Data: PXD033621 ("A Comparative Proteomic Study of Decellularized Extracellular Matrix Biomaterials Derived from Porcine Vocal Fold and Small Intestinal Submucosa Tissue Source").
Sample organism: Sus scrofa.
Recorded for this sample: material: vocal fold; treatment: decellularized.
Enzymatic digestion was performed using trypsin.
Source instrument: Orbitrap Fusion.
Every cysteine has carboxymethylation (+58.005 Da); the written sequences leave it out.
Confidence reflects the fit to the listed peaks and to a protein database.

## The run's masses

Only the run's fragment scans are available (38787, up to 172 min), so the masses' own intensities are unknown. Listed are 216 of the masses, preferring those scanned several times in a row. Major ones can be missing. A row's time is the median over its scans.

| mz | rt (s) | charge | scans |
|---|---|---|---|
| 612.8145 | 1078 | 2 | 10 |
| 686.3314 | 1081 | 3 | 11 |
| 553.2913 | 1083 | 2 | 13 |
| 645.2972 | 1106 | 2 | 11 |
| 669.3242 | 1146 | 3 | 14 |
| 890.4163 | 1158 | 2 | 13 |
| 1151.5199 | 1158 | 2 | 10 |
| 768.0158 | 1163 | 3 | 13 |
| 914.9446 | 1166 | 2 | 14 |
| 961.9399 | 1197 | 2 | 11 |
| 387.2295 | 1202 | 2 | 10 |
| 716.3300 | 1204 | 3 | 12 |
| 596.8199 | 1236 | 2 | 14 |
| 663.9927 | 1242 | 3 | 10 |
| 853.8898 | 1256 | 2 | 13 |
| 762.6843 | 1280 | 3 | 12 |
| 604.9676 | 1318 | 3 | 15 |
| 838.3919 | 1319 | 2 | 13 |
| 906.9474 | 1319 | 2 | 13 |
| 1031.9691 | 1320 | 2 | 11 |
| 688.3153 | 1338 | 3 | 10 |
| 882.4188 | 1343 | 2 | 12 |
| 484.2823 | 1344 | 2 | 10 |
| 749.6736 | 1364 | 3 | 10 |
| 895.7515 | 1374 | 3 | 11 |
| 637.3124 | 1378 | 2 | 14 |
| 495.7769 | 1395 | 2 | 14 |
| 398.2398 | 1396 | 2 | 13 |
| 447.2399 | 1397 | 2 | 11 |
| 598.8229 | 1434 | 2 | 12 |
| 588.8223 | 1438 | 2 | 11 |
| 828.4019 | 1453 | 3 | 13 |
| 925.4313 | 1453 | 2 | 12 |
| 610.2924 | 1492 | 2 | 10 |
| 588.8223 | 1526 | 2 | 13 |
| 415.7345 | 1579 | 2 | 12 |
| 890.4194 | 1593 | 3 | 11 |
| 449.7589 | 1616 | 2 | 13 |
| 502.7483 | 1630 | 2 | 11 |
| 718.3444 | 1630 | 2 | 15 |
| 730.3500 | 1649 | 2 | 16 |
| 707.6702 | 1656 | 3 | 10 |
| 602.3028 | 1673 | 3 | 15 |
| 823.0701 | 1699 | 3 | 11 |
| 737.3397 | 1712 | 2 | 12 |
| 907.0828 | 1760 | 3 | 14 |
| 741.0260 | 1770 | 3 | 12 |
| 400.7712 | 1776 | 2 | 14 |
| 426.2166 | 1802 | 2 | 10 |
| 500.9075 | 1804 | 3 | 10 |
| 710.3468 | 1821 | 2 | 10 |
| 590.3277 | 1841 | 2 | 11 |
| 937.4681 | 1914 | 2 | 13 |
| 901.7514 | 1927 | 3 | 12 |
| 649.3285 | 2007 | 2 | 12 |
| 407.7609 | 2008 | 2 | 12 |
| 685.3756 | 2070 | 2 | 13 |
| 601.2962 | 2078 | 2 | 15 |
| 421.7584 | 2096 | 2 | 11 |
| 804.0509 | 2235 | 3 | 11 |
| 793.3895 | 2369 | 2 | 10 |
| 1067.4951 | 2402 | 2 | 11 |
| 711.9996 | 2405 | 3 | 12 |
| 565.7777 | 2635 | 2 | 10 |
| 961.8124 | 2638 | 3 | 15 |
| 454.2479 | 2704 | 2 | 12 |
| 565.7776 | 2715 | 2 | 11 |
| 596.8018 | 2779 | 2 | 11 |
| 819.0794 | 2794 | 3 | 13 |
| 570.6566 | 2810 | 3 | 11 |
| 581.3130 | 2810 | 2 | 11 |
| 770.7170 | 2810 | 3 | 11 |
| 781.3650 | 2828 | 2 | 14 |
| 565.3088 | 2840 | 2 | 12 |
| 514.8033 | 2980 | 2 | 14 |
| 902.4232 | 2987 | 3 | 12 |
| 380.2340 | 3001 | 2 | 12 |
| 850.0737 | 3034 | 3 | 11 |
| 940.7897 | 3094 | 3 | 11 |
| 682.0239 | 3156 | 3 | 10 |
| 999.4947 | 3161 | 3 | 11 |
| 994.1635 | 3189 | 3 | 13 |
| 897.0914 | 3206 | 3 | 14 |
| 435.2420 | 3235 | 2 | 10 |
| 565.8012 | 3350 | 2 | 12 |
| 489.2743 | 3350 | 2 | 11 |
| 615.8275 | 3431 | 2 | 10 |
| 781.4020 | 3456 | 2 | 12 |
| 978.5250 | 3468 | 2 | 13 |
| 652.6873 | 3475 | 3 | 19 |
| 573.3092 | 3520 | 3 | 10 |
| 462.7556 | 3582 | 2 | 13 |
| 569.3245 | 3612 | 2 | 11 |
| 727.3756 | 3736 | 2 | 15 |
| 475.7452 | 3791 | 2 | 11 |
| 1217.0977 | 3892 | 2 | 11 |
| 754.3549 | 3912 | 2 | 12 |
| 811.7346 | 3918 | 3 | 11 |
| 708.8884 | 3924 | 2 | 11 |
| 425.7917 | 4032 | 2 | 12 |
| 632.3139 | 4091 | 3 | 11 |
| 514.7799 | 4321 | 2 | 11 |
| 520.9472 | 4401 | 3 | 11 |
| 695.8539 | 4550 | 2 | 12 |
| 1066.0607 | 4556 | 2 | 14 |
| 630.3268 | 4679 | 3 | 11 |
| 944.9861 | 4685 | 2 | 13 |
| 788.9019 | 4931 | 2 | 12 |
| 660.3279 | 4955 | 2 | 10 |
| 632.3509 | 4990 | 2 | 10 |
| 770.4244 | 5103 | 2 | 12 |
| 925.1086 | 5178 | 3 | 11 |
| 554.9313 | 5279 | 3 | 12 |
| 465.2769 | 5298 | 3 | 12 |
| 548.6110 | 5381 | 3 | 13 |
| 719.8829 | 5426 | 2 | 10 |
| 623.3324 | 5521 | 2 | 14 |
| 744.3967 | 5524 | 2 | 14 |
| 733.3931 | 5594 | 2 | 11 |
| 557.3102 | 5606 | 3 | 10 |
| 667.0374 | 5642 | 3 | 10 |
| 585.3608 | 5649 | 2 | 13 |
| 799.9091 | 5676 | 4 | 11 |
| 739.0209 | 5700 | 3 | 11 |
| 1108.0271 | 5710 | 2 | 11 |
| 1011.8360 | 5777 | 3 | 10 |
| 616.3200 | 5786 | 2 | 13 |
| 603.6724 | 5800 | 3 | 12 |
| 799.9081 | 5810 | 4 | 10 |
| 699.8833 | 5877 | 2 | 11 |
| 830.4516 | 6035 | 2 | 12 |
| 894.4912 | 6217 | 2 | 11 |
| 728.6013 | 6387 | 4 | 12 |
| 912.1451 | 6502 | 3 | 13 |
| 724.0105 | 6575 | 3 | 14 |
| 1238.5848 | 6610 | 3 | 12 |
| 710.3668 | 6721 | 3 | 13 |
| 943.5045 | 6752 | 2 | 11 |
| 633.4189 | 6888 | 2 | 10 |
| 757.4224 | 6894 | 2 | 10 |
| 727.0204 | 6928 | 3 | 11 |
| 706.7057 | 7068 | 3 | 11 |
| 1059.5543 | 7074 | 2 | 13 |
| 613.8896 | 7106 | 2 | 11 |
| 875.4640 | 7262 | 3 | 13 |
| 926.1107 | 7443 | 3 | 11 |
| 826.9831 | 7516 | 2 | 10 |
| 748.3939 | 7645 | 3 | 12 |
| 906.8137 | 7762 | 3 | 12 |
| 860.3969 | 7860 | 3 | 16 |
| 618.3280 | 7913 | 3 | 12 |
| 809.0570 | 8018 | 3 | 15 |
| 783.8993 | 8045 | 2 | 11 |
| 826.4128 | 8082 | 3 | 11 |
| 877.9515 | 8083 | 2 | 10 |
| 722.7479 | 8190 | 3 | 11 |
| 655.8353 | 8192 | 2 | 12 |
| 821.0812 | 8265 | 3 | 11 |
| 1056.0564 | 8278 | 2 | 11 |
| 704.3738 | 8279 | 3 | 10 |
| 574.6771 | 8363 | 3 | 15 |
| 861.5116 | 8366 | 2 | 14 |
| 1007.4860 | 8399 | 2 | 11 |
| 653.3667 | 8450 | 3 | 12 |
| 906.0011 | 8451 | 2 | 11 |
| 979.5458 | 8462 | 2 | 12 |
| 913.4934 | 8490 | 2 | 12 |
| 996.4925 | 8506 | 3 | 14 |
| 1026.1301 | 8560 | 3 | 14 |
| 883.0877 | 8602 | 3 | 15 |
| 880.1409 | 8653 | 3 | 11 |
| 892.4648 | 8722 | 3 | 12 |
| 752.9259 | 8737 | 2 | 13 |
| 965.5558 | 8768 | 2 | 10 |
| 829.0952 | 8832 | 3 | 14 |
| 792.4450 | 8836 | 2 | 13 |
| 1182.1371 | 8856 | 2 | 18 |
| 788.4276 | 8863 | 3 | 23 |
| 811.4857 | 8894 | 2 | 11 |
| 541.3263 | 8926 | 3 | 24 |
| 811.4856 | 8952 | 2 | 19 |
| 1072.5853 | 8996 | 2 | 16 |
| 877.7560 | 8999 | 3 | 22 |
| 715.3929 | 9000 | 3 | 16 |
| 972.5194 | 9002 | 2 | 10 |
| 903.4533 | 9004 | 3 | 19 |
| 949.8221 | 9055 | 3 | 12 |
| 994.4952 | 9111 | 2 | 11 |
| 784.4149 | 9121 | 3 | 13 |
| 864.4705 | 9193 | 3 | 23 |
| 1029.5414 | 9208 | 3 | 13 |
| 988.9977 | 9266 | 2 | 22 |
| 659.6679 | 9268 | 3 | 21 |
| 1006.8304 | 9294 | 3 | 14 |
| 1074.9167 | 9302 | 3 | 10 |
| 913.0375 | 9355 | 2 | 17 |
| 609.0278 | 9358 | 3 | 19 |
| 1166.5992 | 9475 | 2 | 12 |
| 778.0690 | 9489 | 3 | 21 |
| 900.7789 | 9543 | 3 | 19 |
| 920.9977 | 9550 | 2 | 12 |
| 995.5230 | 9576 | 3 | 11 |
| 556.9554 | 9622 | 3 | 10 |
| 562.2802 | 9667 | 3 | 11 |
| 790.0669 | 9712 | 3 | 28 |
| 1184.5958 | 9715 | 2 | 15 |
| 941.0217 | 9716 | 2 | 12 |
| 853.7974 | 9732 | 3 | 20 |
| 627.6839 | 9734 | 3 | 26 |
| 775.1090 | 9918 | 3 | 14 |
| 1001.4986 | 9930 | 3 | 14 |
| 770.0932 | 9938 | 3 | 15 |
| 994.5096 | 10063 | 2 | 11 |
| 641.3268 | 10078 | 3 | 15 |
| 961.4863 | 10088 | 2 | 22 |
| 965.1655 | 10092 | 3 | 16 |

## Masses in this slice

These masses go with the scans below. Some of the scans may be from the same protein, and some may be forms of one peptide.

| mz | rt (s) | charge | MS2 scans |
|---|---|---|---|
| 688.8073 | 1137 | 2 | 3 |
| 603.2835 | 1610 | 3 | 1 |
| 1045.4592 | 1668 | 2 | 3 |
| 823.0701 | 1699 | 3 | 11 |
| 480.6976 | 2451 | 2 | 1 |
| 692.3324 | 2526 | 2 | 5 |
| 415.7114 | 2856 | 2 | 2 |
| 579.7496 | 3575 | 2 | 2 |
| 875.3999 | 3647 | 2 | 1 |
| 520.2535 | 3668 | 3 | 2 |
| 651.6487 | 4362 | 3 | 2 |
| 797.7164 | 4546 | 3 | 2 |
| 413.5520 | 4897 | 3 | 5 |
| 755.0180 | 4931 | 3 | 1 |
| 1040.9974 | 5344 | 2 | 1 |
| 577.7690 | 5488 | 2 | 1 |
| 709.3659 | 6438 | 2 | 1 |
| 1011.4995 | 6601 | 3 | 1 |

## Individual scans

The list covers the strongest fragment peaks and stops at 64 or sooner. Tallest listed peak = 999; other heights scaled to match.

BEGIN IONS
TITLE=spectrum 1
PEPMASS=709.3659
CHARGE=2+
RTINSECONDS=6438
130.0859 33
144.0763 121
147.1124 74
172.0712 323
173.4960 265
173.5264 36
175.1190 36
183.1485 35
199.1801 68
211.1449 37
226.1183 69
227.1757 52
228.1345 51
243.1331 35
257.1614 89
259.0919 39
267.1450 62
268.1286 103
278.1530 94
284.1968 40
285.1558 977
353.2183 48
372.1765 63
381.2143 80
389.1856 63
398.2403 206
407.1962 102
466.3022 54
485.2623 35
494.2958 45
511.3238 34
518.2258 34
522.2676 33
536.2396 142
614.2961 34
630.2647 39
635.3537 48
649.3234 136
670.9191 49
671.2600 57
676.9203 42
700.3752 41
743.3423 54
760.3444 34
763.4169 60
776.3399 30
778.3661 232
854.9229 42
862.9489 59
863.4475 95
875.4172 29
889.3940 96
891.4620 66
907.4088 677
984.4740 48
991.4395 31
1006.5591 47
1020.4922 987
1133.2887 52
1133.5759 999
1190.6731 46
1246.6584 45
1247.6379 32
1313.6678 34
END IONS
Interpretation: NGLLLEELEEMK [0.99]
Peak labels: 147.1124 [y1]; 278.1530 [y2]; 407.1962 [y3]; 536.2396 [y4]; 649.3234 [y5]; 778.3661 [y6]; 907.4088 [y7]; 1020.4922 [y8]; 1133.5759 [y9]; 1246.6584 [y10]; 172.0712 [b2]; 285.1558 [b3]; 398.2403 [b4]; 511.3238 [b5]; 130.0859 [y1-NH3]; 389.1856 [y3-H2O]; 518.2258 [y4-H2O]; 889.3940 [y7-H2O]; 267.1450 [b3-H2O]; 268.1286 [b3-NH3]; 381.2143 [b4-NH3]; 494.2958 [b5-NH3]; 144.0763 [a2]; 257.1614 [a3]; 199.1801 [int. LL-CO]; 227.1757 [int. LL]; 243.1331 [int. LE]; 259.0919 [int. EE]; 284.1968 [int. GLL]; 372.1765 [int. LEE]; 485.2623 [int. LLEE]

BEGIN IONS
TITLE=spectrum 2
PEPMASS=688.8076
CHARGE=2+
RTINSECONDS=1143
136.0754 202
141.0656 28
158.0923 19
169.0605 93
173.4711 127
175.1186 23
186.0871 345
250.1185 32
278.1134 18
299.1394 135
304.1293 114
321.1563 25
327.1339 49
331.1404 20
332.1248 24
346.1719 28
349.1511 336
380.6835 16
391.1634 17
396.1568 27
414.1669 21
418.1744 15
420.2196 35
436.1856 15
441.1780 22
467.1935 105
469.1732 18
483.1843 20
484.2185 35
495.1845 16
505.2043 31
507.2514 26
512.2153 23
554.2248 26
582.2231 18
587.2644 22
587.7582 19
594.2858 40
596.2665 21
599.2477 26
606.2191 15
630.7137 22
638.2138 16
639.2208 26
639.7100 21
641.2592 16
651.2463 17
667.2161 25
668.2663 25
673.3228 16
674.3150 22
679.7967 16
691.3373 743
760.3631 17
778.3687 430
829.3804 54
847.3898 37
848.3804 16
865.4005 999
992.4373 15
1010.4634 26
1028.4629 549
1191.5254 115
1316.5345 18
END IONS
Interpretation: ANYYSSPSSGSTR [0.99]
Peak labels: 175.1186 [y1]; 420.2196 [y4]; 507.2514 [y5]; 594.2858 [y6]; 691.3373 [y7]; 346.1719 [y7^2]; 778.3687 [y8]; 865.4005 [y9]; 1028.4629 [y10]; 1191.5254 [y11]; 596.2665 [y11^2]; 186.0871 [b2]; 349.1511 [b3]; 512.2153 [b4]; 599.2477 [b5]; 673.3228 [y7-H2O]; 674.3150 [y7-NH3]; 760.3631 [y8-H2O]; 380.6835 [y8-H2O^2]; 847.3898 [y9-H2O]; 848.3804 [y9-NH3]; 587.2644 [y11-H2O^2]; 587.7582 [y11-NH3^2]; 169.0605 [b2-NH3]; 331.1404 [b3-H2O]; 332.1248 [b3-NH3]; 495.1845 [b4-NH3]; 582.2231 [b5-NH3]; 668.2663 [b6-H2O]; 158.0923 [a2]; 321.1563 [a3]; 484.2185 [a4]; 679.7967 [p-H2O^2]; 250.1185 [int. NY-CO]; 278.1134 [int. NY]; 299.1394 [int. YY-CO]; 327.1339 [int. YY]; 396.1568 [int. YYS-H2O]; 414.1669 [int. YYS]; 441.1780 [int. NYY]; 136.0754 [imm Y]

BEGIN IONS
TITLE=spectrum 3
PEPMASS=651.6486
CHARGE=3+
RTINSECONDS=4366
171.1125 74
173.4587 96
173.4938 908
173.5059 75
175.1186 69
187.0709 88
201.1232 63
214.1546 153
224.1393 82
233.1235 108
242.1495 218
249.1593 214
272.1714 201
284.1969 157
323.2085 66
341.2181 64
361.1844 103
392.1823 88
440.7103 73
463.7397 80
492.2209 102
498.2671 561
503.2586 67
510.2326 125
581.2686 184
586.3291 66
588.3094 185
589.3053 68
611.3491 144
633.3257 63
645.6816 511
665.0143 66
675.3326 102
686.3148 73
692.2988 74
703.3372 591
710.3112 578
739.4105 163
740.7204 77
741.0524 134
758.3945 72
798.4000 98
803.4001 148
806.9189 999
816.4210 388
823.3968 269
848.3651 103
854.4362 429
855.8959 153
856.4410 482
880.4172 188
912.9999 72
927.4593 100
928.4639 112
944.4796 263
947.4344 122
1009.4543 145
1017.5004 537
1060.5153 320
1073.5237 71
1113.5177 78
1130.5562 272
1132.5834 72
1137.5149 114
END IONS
Interpretation: no peptide assigned

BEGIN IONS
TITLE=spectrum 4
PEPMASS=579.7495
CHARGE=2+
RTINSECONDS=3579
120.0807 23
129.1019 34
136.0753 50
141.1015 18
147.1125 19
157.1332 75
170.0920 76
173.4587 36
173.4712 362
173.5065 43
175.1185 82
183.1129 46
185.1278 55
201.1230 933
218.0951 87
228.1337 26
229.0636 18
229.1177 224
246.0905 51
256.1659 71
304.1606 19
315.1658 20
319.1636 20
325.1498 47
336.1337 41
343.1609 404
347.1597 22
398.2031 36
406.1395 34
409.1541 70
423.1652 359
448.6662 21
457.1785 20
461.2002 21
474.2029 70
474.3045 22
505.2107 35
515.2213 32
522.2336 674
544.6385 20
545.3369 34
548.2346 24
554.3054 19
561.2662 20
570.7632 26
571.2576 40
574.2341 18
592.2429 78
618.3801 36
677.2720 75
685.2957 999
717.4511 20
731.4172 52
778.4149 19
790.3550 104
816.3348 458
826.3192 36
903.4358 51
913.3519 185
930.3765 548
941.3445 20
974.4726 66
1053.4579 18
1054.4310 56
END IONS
Interpretation: DLNMYVSCR [0.99]
Peak labels: 175.1185 [y1]; 336.1337 [y2]; 423.1652 [y3]; 522.2336 [y4]; 685.2957 [y5]; 816.3348 [y6]; 930.3765 [y7]; 229.1177 [b2]; 343.1609 [b3]; 474.2029 [b4]; 406.1395 [y3-NH3]; 505.2107 [y4-NH3]; 913.3519 [y7-NH3]; 325.1498 [b3-H2O]; 457.1785 [b4-NH3]; 201.1230 [a2]; 315.1658 [a3]; 218.0951 [int. NM-CO]; 228.1337 [int. LN]; 246.0905 [int. NM]; 409.1541 [int. NMY]; 136.0753 [imm Y]

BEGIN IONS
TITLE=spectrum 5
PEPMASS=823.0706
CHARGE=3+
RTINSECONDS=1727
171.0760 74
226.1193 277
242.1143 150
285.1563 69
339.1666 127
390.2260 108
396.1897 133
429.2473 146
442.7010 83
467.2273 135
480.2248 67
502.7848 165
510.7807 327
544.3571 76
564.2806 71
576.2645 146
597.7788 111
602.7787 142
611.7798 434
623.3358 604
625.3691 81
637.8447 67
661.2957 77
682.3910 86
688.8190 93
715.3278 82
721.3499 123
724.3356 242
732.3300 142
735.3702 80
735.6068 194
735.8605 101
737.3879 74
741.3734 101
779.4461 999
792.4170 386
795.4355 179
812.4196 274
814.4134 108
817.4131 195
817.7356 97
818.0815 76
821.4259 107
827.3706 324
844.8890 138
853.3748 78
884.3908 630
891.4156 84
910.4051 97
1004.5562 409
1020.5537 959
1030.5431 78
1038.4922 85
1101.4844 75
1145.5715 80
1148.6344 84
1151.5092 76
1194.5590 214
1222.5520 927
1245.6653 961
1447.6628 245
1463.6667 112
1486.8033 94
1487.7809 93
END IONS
Interpretation: no confident match

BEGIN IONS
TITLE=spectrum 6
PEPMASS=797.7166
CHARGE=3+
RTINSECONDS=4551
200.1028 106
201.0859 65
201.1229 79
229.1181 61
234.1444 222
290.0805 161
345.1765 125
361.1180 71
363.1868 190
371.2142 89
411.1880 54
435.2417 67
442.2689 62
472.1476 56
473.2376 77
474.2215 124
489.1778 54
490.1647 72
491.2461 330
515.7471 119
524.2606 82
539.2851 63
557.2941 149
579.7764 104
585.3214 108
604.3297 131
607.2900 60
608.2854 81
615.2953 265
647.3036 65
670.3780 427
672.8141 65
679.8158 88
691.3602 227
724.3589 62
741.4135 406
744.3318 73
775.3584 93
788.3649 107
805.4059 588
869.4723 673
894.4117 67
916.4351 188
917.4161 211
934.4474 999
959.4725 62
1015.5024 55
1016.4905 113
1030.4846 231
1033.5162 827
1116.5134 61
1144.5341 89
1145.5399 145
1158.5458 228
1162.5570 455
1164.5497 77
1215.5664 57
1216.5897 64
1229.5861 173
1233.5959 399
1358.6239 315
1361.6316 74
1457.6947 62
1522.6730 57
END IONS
Interpretation: KLEADIAQCQAEVENSIQESK [0.99]
Peak labels: 234.1444 [y2]; 363.1868 [y3]; 491.2461 [y4]; 604.3297 [y5]; 691.3602 [y6]; 805.4059 [y7]; 934.4474 [y8]; 1033.5162 [y9]; 1162.5570 [y10]; 1233.5959 [y11]; 1522.6730 [y13]; 442.2689 [b4]; 557.2941 [b5]; 670.3780 [b6]; 741.4135 [b7]; 371.2142 [b7^2]; 869.4723 [b8]; 435.2417 [b8^2]; 1030.4846 [b9]; 515.7471 [b9^2]; 1158.5458 [b10]; 579.7764 [b10^2]; 1229.5861 [b11]; 615.2953 [b11^2]; 1358.6239 [b12]; 679.8158 [b12^2]; 1457.6947 [b13]; 894.4117 [b16^2]; 345.1765 [y3-H2O]; 473.2376 [y4-H2O]; 474.2215 [y4-NH3]; 916.4351 [y8-H2O]; 917.4161 [y8-NH3]; 1015.5024 [y9-H2O]; 1016.4905 [y9-NH3]; 1145.5399 [y10-NH3]; 672.8141 [y12-NH3^2]; 539.2851 [b5-H2O]; 200.1028 [int. AQ]; 201.0859 [int. EA]; 201.1229 [int. SI]; 229.1181 [int. DI]; 290.0805 [int. QC]; 361.1180 [int. AQC]; 489.1778 [int. AQCQ]

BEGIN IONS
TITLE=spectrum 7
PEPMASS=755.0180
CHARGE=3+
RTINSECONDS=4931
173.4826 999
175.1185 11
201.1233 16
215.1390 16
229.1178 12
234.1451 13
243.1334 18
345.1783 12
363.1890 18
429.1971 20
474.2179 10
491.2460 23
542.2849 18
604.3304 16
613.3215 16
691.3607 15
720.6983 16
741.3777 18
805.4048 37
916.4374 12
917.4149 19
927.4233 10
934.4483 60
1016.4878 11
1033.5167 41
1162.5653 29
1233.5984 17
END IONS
Compared with scan 6, the neutral mass is about 128.10 Da lighter. The peaks in common include that scan's y4, y5, y6, y7, y8, y9, y10 and y11. Shifted by that mass: that scan's b5 to 429.1971 (b4 here), b6 to 542.2849 (b5 here), b7 to 613.3215 (b6 here), b8 to 741.3777 (b7 here).
Interpretation: LEADIAQCQAEVENSIQESK [0.99]
Peak labels: 234.1451 [y2]; 363.1890 [y3]; 491.2460 [y4]; 604.3304 [y5]; 691.3607 [y6]; 805.4048 [y7]; 934.4483 [y8]; 1033.5167 [y9]; 1162.5653 [y10]; 1233.5984 [y11]; 243.1334 [b2]; 429.1971 [b4]; 542.2849 [b5]; 613.3215 [b6]; 741.3777 [b7]; 345.1783 [y3-H2O]; 474.2179 [y4-NH3]; 916.4374 [y8-H2O]; 917.4149 [y8-NH3]; 1016.4878 [y9-NH3]; 215.1390 [a2]

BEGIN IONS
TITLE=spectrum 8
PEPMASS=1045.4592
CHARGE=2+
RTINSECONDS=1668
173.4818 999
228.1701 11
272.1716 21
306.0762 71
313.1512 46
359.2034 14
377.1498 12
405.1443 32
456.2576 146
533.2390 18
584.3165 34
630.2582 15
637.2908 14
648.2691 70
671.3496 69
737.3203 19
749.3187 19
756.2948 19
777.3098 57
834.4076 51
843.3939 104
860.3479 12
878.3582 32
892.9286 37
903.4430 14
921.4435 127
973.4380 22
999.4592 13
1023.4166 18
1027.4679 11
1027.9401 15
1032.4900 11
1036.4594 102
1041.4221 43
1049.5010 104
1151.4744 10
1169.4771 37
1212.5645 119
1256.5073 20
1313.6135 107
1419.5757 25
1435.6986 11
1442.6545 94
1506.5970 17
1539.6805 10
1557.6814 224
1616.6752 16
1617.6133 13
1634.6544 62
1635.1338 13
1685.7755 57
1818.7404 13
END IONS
Interpretation: SGCVKDETYQSYSQPSPR [0.99]
Peak labels: 272.1716 [y2]; 359.2034 [y3]; 456.2576 [y4]; 584.3165 [y5]; 671.3496 [y6]; 834.4076 [y7]; 921.4435 [y8]; 1049.5010 [y9]; 1212.5645 [y10]; 1313.6135 [y11]; 1442.6545 [y12]; 1557.6814 [y13]; 1685.7755 [y14]; 843.3939 [y14^2]; 892.9286 [y15^2]; 973.4380 [y16^2]; 306.0762 [b3]; 405.1443 [b4]; 533.2390 [b5]; 648.2691 [b6]; 777.3098 [b7]; 878.3582 [b8]; 1041.4221 [b9]; 1169.4771 [b10]; 1256.5073 [b11]; 1419.5757 [b12]; 1506.5970 [b13]; 1634.6544 [b14]; 1818.7404 [b16]; 1539.6805 [y13-H2O]; 630.2582 [b6-H2O]; 860.3479 [b8-H2O]; 1023.4166 [b9-H2O]; 1151.4744 [b10-H2O]; 377.1498 [a4]; 749.3187 [a7]; 1036.4594 [p-H2O^2]; 228.1701 [int. VK]; 313.1512 [int. SQP]

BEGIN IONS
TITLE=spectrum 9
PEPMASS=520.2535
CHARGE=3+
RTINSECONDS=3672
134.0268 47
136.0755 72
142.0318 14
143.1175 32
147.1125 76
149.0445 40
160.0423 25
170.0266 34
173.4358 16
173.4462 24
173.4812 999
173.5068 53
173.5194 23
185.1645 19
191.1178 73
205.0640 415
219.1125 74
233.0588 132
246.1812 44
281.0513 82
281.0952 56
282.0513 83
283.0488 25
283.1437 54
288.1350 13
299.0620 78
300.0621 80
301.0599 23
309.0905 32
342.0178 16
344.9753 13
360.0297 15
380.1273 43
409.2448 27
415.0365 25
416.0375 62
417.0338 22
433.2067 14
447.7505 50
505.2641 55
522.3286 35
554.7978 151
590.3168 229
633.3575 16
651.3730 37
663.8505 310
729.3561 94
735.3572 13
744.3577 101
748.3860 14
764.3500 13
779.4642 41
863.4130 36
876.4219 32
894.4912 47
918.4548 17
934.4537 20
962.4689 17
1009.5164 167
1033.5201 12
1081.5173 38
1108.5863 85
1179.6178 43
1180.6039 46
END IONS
Interpretation: ACFAVDDKELYVK [0.99]
Peak labels: 147.1125 [y1]; 246.1812 [y2]; 409.2448 [y3]; 522.3286 [y4]; 651.3730 [y5]; 779.4642 [y6]; 894.4912 [y7]; 447.7505 [y7^2]; 1009.5164 [y8]; 505.2641 [y8^2]; 1108.5863 [y9]; 554.7978 [y9^2]; 1179.6178 [y10]; 590.3168 [y10^2]; 663.8505 [y11^2]; 744.3577 [y12^2]; 233.0588 [b2]; 380.1273 [b3]; 633.3575 [y5-H2O]; 735.3572 [y12-H2O^2]; 205.0640 [a2]; 191.1178 [int. FA-CO]; 219.1125 [int. FA]; 281.0952 [int. CF-CO]; 309.0905 [int. CF]; 433.2067 [int. FAVD]; 136.0755 [imm Y]

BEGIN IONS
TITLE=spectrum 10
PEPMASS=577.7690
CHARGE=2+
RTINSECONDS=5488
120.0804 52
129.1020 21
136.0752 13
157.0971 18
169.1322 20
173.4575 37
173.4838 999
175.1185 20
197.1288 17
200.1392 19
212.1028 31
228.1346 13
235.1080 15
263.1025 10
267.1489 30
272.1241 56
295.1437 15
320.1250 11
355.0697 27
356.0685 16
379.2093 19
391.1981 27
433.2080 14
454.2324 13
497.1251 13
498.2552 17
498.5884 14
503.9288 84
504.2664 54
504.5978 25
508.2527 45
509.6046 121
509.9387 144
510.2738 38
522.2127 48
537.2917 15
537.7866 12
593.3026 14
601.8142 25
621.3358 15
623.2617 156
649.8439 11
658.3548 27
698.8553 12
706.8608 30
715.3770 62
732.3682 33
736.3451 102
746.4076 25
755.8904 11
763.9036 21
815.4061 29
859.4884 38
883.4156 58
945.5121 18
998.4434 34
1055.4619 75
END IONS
Interpretation: VGDFLTWCR [0.99]
Peak labels: 175.1185 [y1]; 522.2127 [y3]; 623.2617 [y4]; 736.3451 [y5]; 883.4156 [y6]; 998.4434 [y7]; 1055.4619 [y8]; 157.0971 [b2]; 272.1241 [b3]; 433.2080 [y6-H2O^2]; 129.1020 [a2]; 320.1250 [int. GDF]; 120.0804 [imm F]

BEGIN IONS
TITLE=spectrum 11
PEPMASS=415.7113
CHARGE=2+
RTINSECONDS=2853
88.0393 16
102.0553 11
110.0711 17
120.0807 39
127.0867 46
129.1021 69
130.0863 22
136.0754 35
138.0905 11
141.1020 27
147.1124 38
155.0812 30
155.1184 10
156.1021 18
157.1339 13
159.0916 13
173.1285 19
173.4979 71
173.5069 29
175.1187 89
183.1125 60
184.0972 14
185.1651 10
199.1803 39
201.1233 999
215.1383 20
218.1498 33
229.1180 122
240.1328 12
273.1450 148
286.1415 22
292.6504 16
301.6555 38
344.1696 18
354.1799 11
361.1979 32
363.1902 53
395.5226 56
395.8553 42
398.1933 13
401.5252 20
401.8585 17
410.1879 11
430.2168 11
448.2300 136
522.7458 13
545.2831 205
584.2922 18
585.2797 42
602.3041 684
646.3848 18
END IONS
Interpretation: DLGPSWR [0.99]
Peak labels: 175.1187 [y1]; 361.1979 [y2]; 448.2300 [y3]; 545.2831 [y4]; 273.1450 [y4^2]; 602.3041 [y5]; 301.6555 [y5^2]; 229.1180 [b2]; 286.1415 [b3]; 344.1696 [y2-NH3]; 430.2168 [y3-H2O]; 584.2922 [y5-H2O]; 585.2797 [y5-NH3]; 292.6504 [y5-H2O^2]; 88.0393 [a1]; 201.1233 [a2]; 127.0867 [int. GP-CO]; 155.0812 [int. GP]; 159.0916 [imm W]

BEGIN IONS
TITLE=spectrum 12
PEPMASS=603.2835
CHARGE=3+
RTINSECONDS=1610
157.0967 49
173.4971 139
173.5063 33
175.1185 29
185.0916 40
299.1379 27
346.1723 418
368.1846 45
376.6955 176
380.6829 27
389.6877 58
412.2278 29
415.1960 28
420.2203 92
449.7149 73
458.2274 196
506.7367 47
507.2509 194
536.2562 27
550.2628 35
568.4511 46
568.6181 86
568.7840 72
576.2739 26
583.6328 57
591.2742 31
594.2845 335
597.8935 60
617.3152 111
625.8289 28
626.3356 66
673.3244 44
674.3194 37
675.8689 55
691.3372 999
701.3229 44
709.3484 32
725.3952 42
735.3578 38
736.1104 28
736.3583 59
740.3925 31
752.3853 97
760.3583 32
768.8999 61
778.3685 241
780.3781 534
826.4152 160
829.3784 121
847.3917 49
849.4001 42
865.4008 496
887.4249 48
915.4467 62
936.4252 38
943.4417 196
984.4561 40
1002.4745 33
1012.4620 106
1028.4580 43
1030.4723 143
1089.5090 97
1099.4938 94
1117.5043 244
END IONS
Compared with scan 2, this peptide measures about 431.23 Da heavier. The peaks in common include scan 2's y4, y5, y6, y7, y7^2, y8, y9 and y10. Moved by the same mass: scan 2's b2 to 617.3152 (b6 here), b3 to 780.3781 (b7 here), b4 to 943.4417 (b8 here), b5 to 1030.4723 (b9 here).
Interpretation: AGFRANYYSSPSSGSTR [0.99]
Peak labels: 175.1185 [y1]; 420.2203 [y4]; 507.2509 [y5]; 594.2845 [y6]; 691.3372 [y7]; 346.1723 [y7^2]; 778.3685 [y8]; 389.6877 [y8^2]; 865.4008 [y9]; 1028.4580 [y10]; 617.3152 [b6]; 780.3781 [b7]; 943.4417 [b8]; 1030.4723 [b9]; 1117.5043 [b10]; 576.2739 [y6-H2O]; 673.3244 [y7-H2O]; 760.3583 [y8-H2O]; 380.6829 [y8-H2O^2]; 847.3917 [y9-H2O]; 1012.4620 [b9-H2O]; 506.7367 [b9-H2O^2]; 1099.4938 [b10-H2O]; 752.3853 [a7]; 915.4467 [a8]; 1002.4745 [a9]; 1089.5090 [a10]; 157.0967 [int. SP-CO]; 185.0916 [int. SP]

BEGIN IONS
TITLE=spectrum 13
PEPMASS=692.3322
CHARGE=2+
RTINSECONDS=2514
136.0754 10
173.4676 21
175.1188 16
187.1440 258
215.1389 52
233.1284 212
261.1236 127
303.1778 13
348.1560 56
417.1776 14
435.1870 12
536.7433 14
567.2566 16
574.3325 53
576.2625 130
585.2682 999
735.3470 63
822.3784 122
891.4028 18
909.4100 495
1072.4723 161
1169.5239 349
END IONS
Interpretation: TIPYSSCGTIQR [0.99]
Peak labels: 175.1188 [y1]; 303.1778 [y2]; 574.3325 [y5]; 735.3470 [y6]; 822.3784 [y7]; 909.4100 [y8]; 1072.4723 [y9]; 536.7433 [y9^2]; 1169.5239 [y10]; 585.2682 [y10^2]; 215.1389 [b2]; 891.4028 [y8-H2O]; 576.2625 [y10-H2O^2]; 187.1440 [a2]; 233.1284 [int. PY-CO]; 261.1236 [int. PY]; 348.1560 [int. PYS]; 435.1870 [int. PYSS]; 136.0754 [imm Y]

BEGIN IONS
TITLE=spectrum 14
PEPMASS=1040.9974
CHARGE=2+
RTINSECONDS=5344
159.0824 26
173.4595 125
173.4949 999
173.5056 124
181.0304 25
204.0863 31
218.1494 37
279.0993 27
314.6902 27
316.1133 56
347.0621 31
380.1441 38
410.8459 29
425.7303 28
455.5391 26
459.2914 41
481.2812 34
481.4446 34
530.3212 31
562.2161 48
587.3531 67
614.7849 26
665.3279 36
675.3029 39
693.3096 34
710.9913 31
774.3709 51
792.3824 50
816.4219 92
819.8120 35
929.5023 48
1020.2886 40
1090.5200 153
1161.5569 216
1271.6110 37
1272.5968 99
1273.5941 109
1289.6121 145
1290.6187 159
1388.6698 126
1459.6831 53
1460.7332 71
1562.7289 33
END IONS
Interpretation: LTYDEAVQACLNDGAQIAK [0.99]
Peak labels: 218.1494 [y2]; 459.2914 [y4]; 587.3531 [y6]; 816.4219 [y8]; 929.5023 [y9]; 1090.5200 [y10]; 1161.5569 [y11]; 1289.6121 [y12]; 1388.6698 [y13]; 693.3096 [b6]; 792.3824 [b7]; 1271.6110 [y12-H2O]; 1272.5968 [y12-NH3]; 675.3029 [b6-H2O]; 774.3709 [b7-H2O]; 316.1133 [int. DEA]; 380.1441 [int. TYD]; 1273.5941 [y12-NH3 13C]; 1290.6187 [y12 13C]

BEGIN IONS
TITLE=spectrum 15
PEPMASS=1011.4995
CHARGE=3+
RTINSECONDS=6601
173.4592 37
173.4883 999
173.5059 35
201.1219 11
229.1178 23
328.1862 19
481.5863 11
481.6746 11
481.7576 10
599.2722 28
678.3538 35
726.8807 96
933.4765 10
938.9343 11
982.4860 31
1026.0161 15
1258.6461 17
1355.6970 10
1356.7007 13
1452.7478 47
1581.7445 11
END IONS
Interpretation: ELQNTPDAIPESGVEPPPLDTAWVEATR [0.60]
Peak labels: 933.4765 [y8]; 1258.6461 [y11]; 1355.6970 [y12]; 678.3538 [y12^2]; 1452.7478 [y13]; 726.8807 [y13^2]; 1026.0161 [y19^2]; 982.4860 [b9]; 1356.7007 [y12 13C]

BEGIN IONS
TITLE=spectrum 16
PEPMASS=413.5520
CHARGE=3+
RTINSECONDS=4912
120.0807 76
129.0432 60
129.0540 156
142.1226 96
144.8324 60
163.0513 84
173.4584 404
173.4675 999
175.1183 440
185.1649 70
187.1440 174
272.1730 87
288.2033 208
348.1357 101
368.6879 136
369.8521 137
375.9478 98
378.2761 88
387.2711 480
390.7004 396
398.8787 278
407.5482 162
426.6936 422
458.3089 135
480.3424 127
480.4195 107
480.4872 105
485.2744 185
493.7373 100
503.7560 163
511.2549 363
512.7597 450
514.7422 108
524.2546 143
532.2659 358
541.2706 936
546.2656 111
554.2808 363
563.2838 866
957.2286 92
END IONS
Interpretation: no peptide assigned

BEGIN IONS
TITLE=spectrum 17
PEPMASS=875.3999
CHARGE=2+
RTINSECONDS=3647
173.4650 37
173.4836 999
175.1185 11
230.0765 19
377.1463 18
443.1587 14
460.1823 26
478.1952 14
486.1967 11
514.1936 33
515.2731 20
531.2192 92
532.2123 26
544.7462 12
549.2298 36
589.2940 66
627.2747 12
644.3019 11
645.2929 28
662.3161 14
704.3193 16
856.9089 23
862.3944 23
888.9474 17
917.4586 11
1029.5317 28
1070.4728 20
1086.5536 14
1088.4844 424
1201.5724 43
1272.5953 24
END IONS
Interpretation: none found

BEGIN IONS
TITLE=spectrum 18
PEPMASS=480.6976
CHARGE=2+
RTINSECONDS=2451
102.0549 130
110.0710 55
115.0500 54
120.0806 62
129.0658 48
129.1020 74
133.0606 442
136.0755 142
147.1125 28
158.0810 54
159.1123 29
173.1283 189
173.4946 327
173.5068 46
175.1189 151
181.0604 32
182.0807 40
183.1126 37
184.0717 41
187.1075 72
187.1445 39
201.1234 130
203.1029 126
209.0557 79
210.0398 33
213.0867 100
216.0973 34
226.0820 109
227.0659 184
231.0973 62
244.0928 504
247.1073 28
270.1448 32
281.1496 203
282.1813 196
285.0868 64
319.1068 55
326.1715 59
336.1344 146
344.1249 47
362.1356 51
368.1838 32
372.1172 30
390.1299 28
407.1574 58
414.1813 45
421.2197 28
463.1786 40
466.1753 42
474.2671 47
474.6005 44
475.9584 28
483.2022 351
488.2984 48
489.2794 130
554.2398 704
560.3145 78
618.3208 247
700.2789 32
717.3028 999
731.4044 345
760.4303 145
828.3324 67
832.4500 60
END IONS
Interpretation: DQYAFCR [0.99]
Peak labels: 175.1189 [y1]; 336.1344 [y2]; 483.2022 [y3]; 554.2398 [y4]; 717.3028 [y5]; 244.0928 [b2]; 407.1574 [b3]; 319.1068 [y2-NH3]; 466.1753 [y3-NH3]; 700.2789 [y5-NH3]; 828.3324 [y6-NH3]; 226.0820 [b2-H2O]; 227.0659 [b2-NH3]; 390.1299 [b3-NH3]; 216.0973 [a2]; 120.0806 [imm F]; 136.0755 [imm Y]

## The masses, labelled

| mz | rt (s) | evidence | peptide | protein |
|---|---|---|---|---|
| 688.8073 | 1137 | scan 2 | ANYYSSPSSGSTR | DMBT1 |
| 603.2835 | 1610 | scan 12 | AGFRANYYSSPSSGSTR | DMBT1 |
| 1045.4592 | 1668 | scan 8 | SGCVKDETYQSYSQPSPR | DMBT1 |
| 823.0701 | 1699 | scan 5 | no label | - |
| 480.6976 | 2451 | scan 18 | DQYAFCR | TRDN |
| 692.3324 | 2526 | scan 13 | TIPYSSCGTIQR | DMBT1 |
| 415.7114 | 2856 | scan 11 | DLGPSWR | COQ8A |
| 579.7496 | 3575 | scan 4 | DLNMYVSCR | DMBT1 |
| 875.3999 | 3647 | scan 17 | no label | - |
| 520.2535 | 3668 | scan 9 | ACFAVDDKELYVK | MYH13 |
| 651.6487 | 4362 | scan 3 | no label | - |
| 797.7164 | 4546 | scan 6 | KLEADIAQCQAEVENSIQESK | MYH13 |
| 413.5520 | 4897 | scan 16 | no label | - |
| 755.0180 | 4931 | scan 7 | LEADIAQCQAEVENSIQESK | MYH13 |
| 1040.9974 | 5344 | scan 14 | LTYDEAVQACLNDGAQIAK | HAPLN1 |
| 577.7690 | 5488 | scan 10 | VGDFLTWCR | ADP-ribosyl cyclase/cyclic ADP-ribose hydrolase (A0A8D0U5Z8) |
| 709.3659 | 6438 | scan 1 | NGLLLEELEEMK | MYH13 |
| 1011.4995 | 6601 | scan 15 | ELQNTPDAIPESGVEPPPLDTAWVEATR (uncertain) | 26S proteasome regulatory subunit Rpn7 N-terminal domain-containing protein (A0A8D0N714), if the peptide is right |

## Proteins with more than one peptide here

- Scans 1, 6, 7 and 9: 4 peptides of Myosin-13 (MYH13, A0A8D1LN01). These scans cover residues 37-49, 1682-1693 and 1733-1753 of its 1938 residues.
- Scans 2, 4, 8, 12 and 13: 5 peptides of Scavenger receptor cysteine-rich domain-containing protein DMBT1 (DMBT1, Q4A3R3). These scans cover residues 852-868, 918-929, 955-963 and 1058-1075 of its 1204 residues.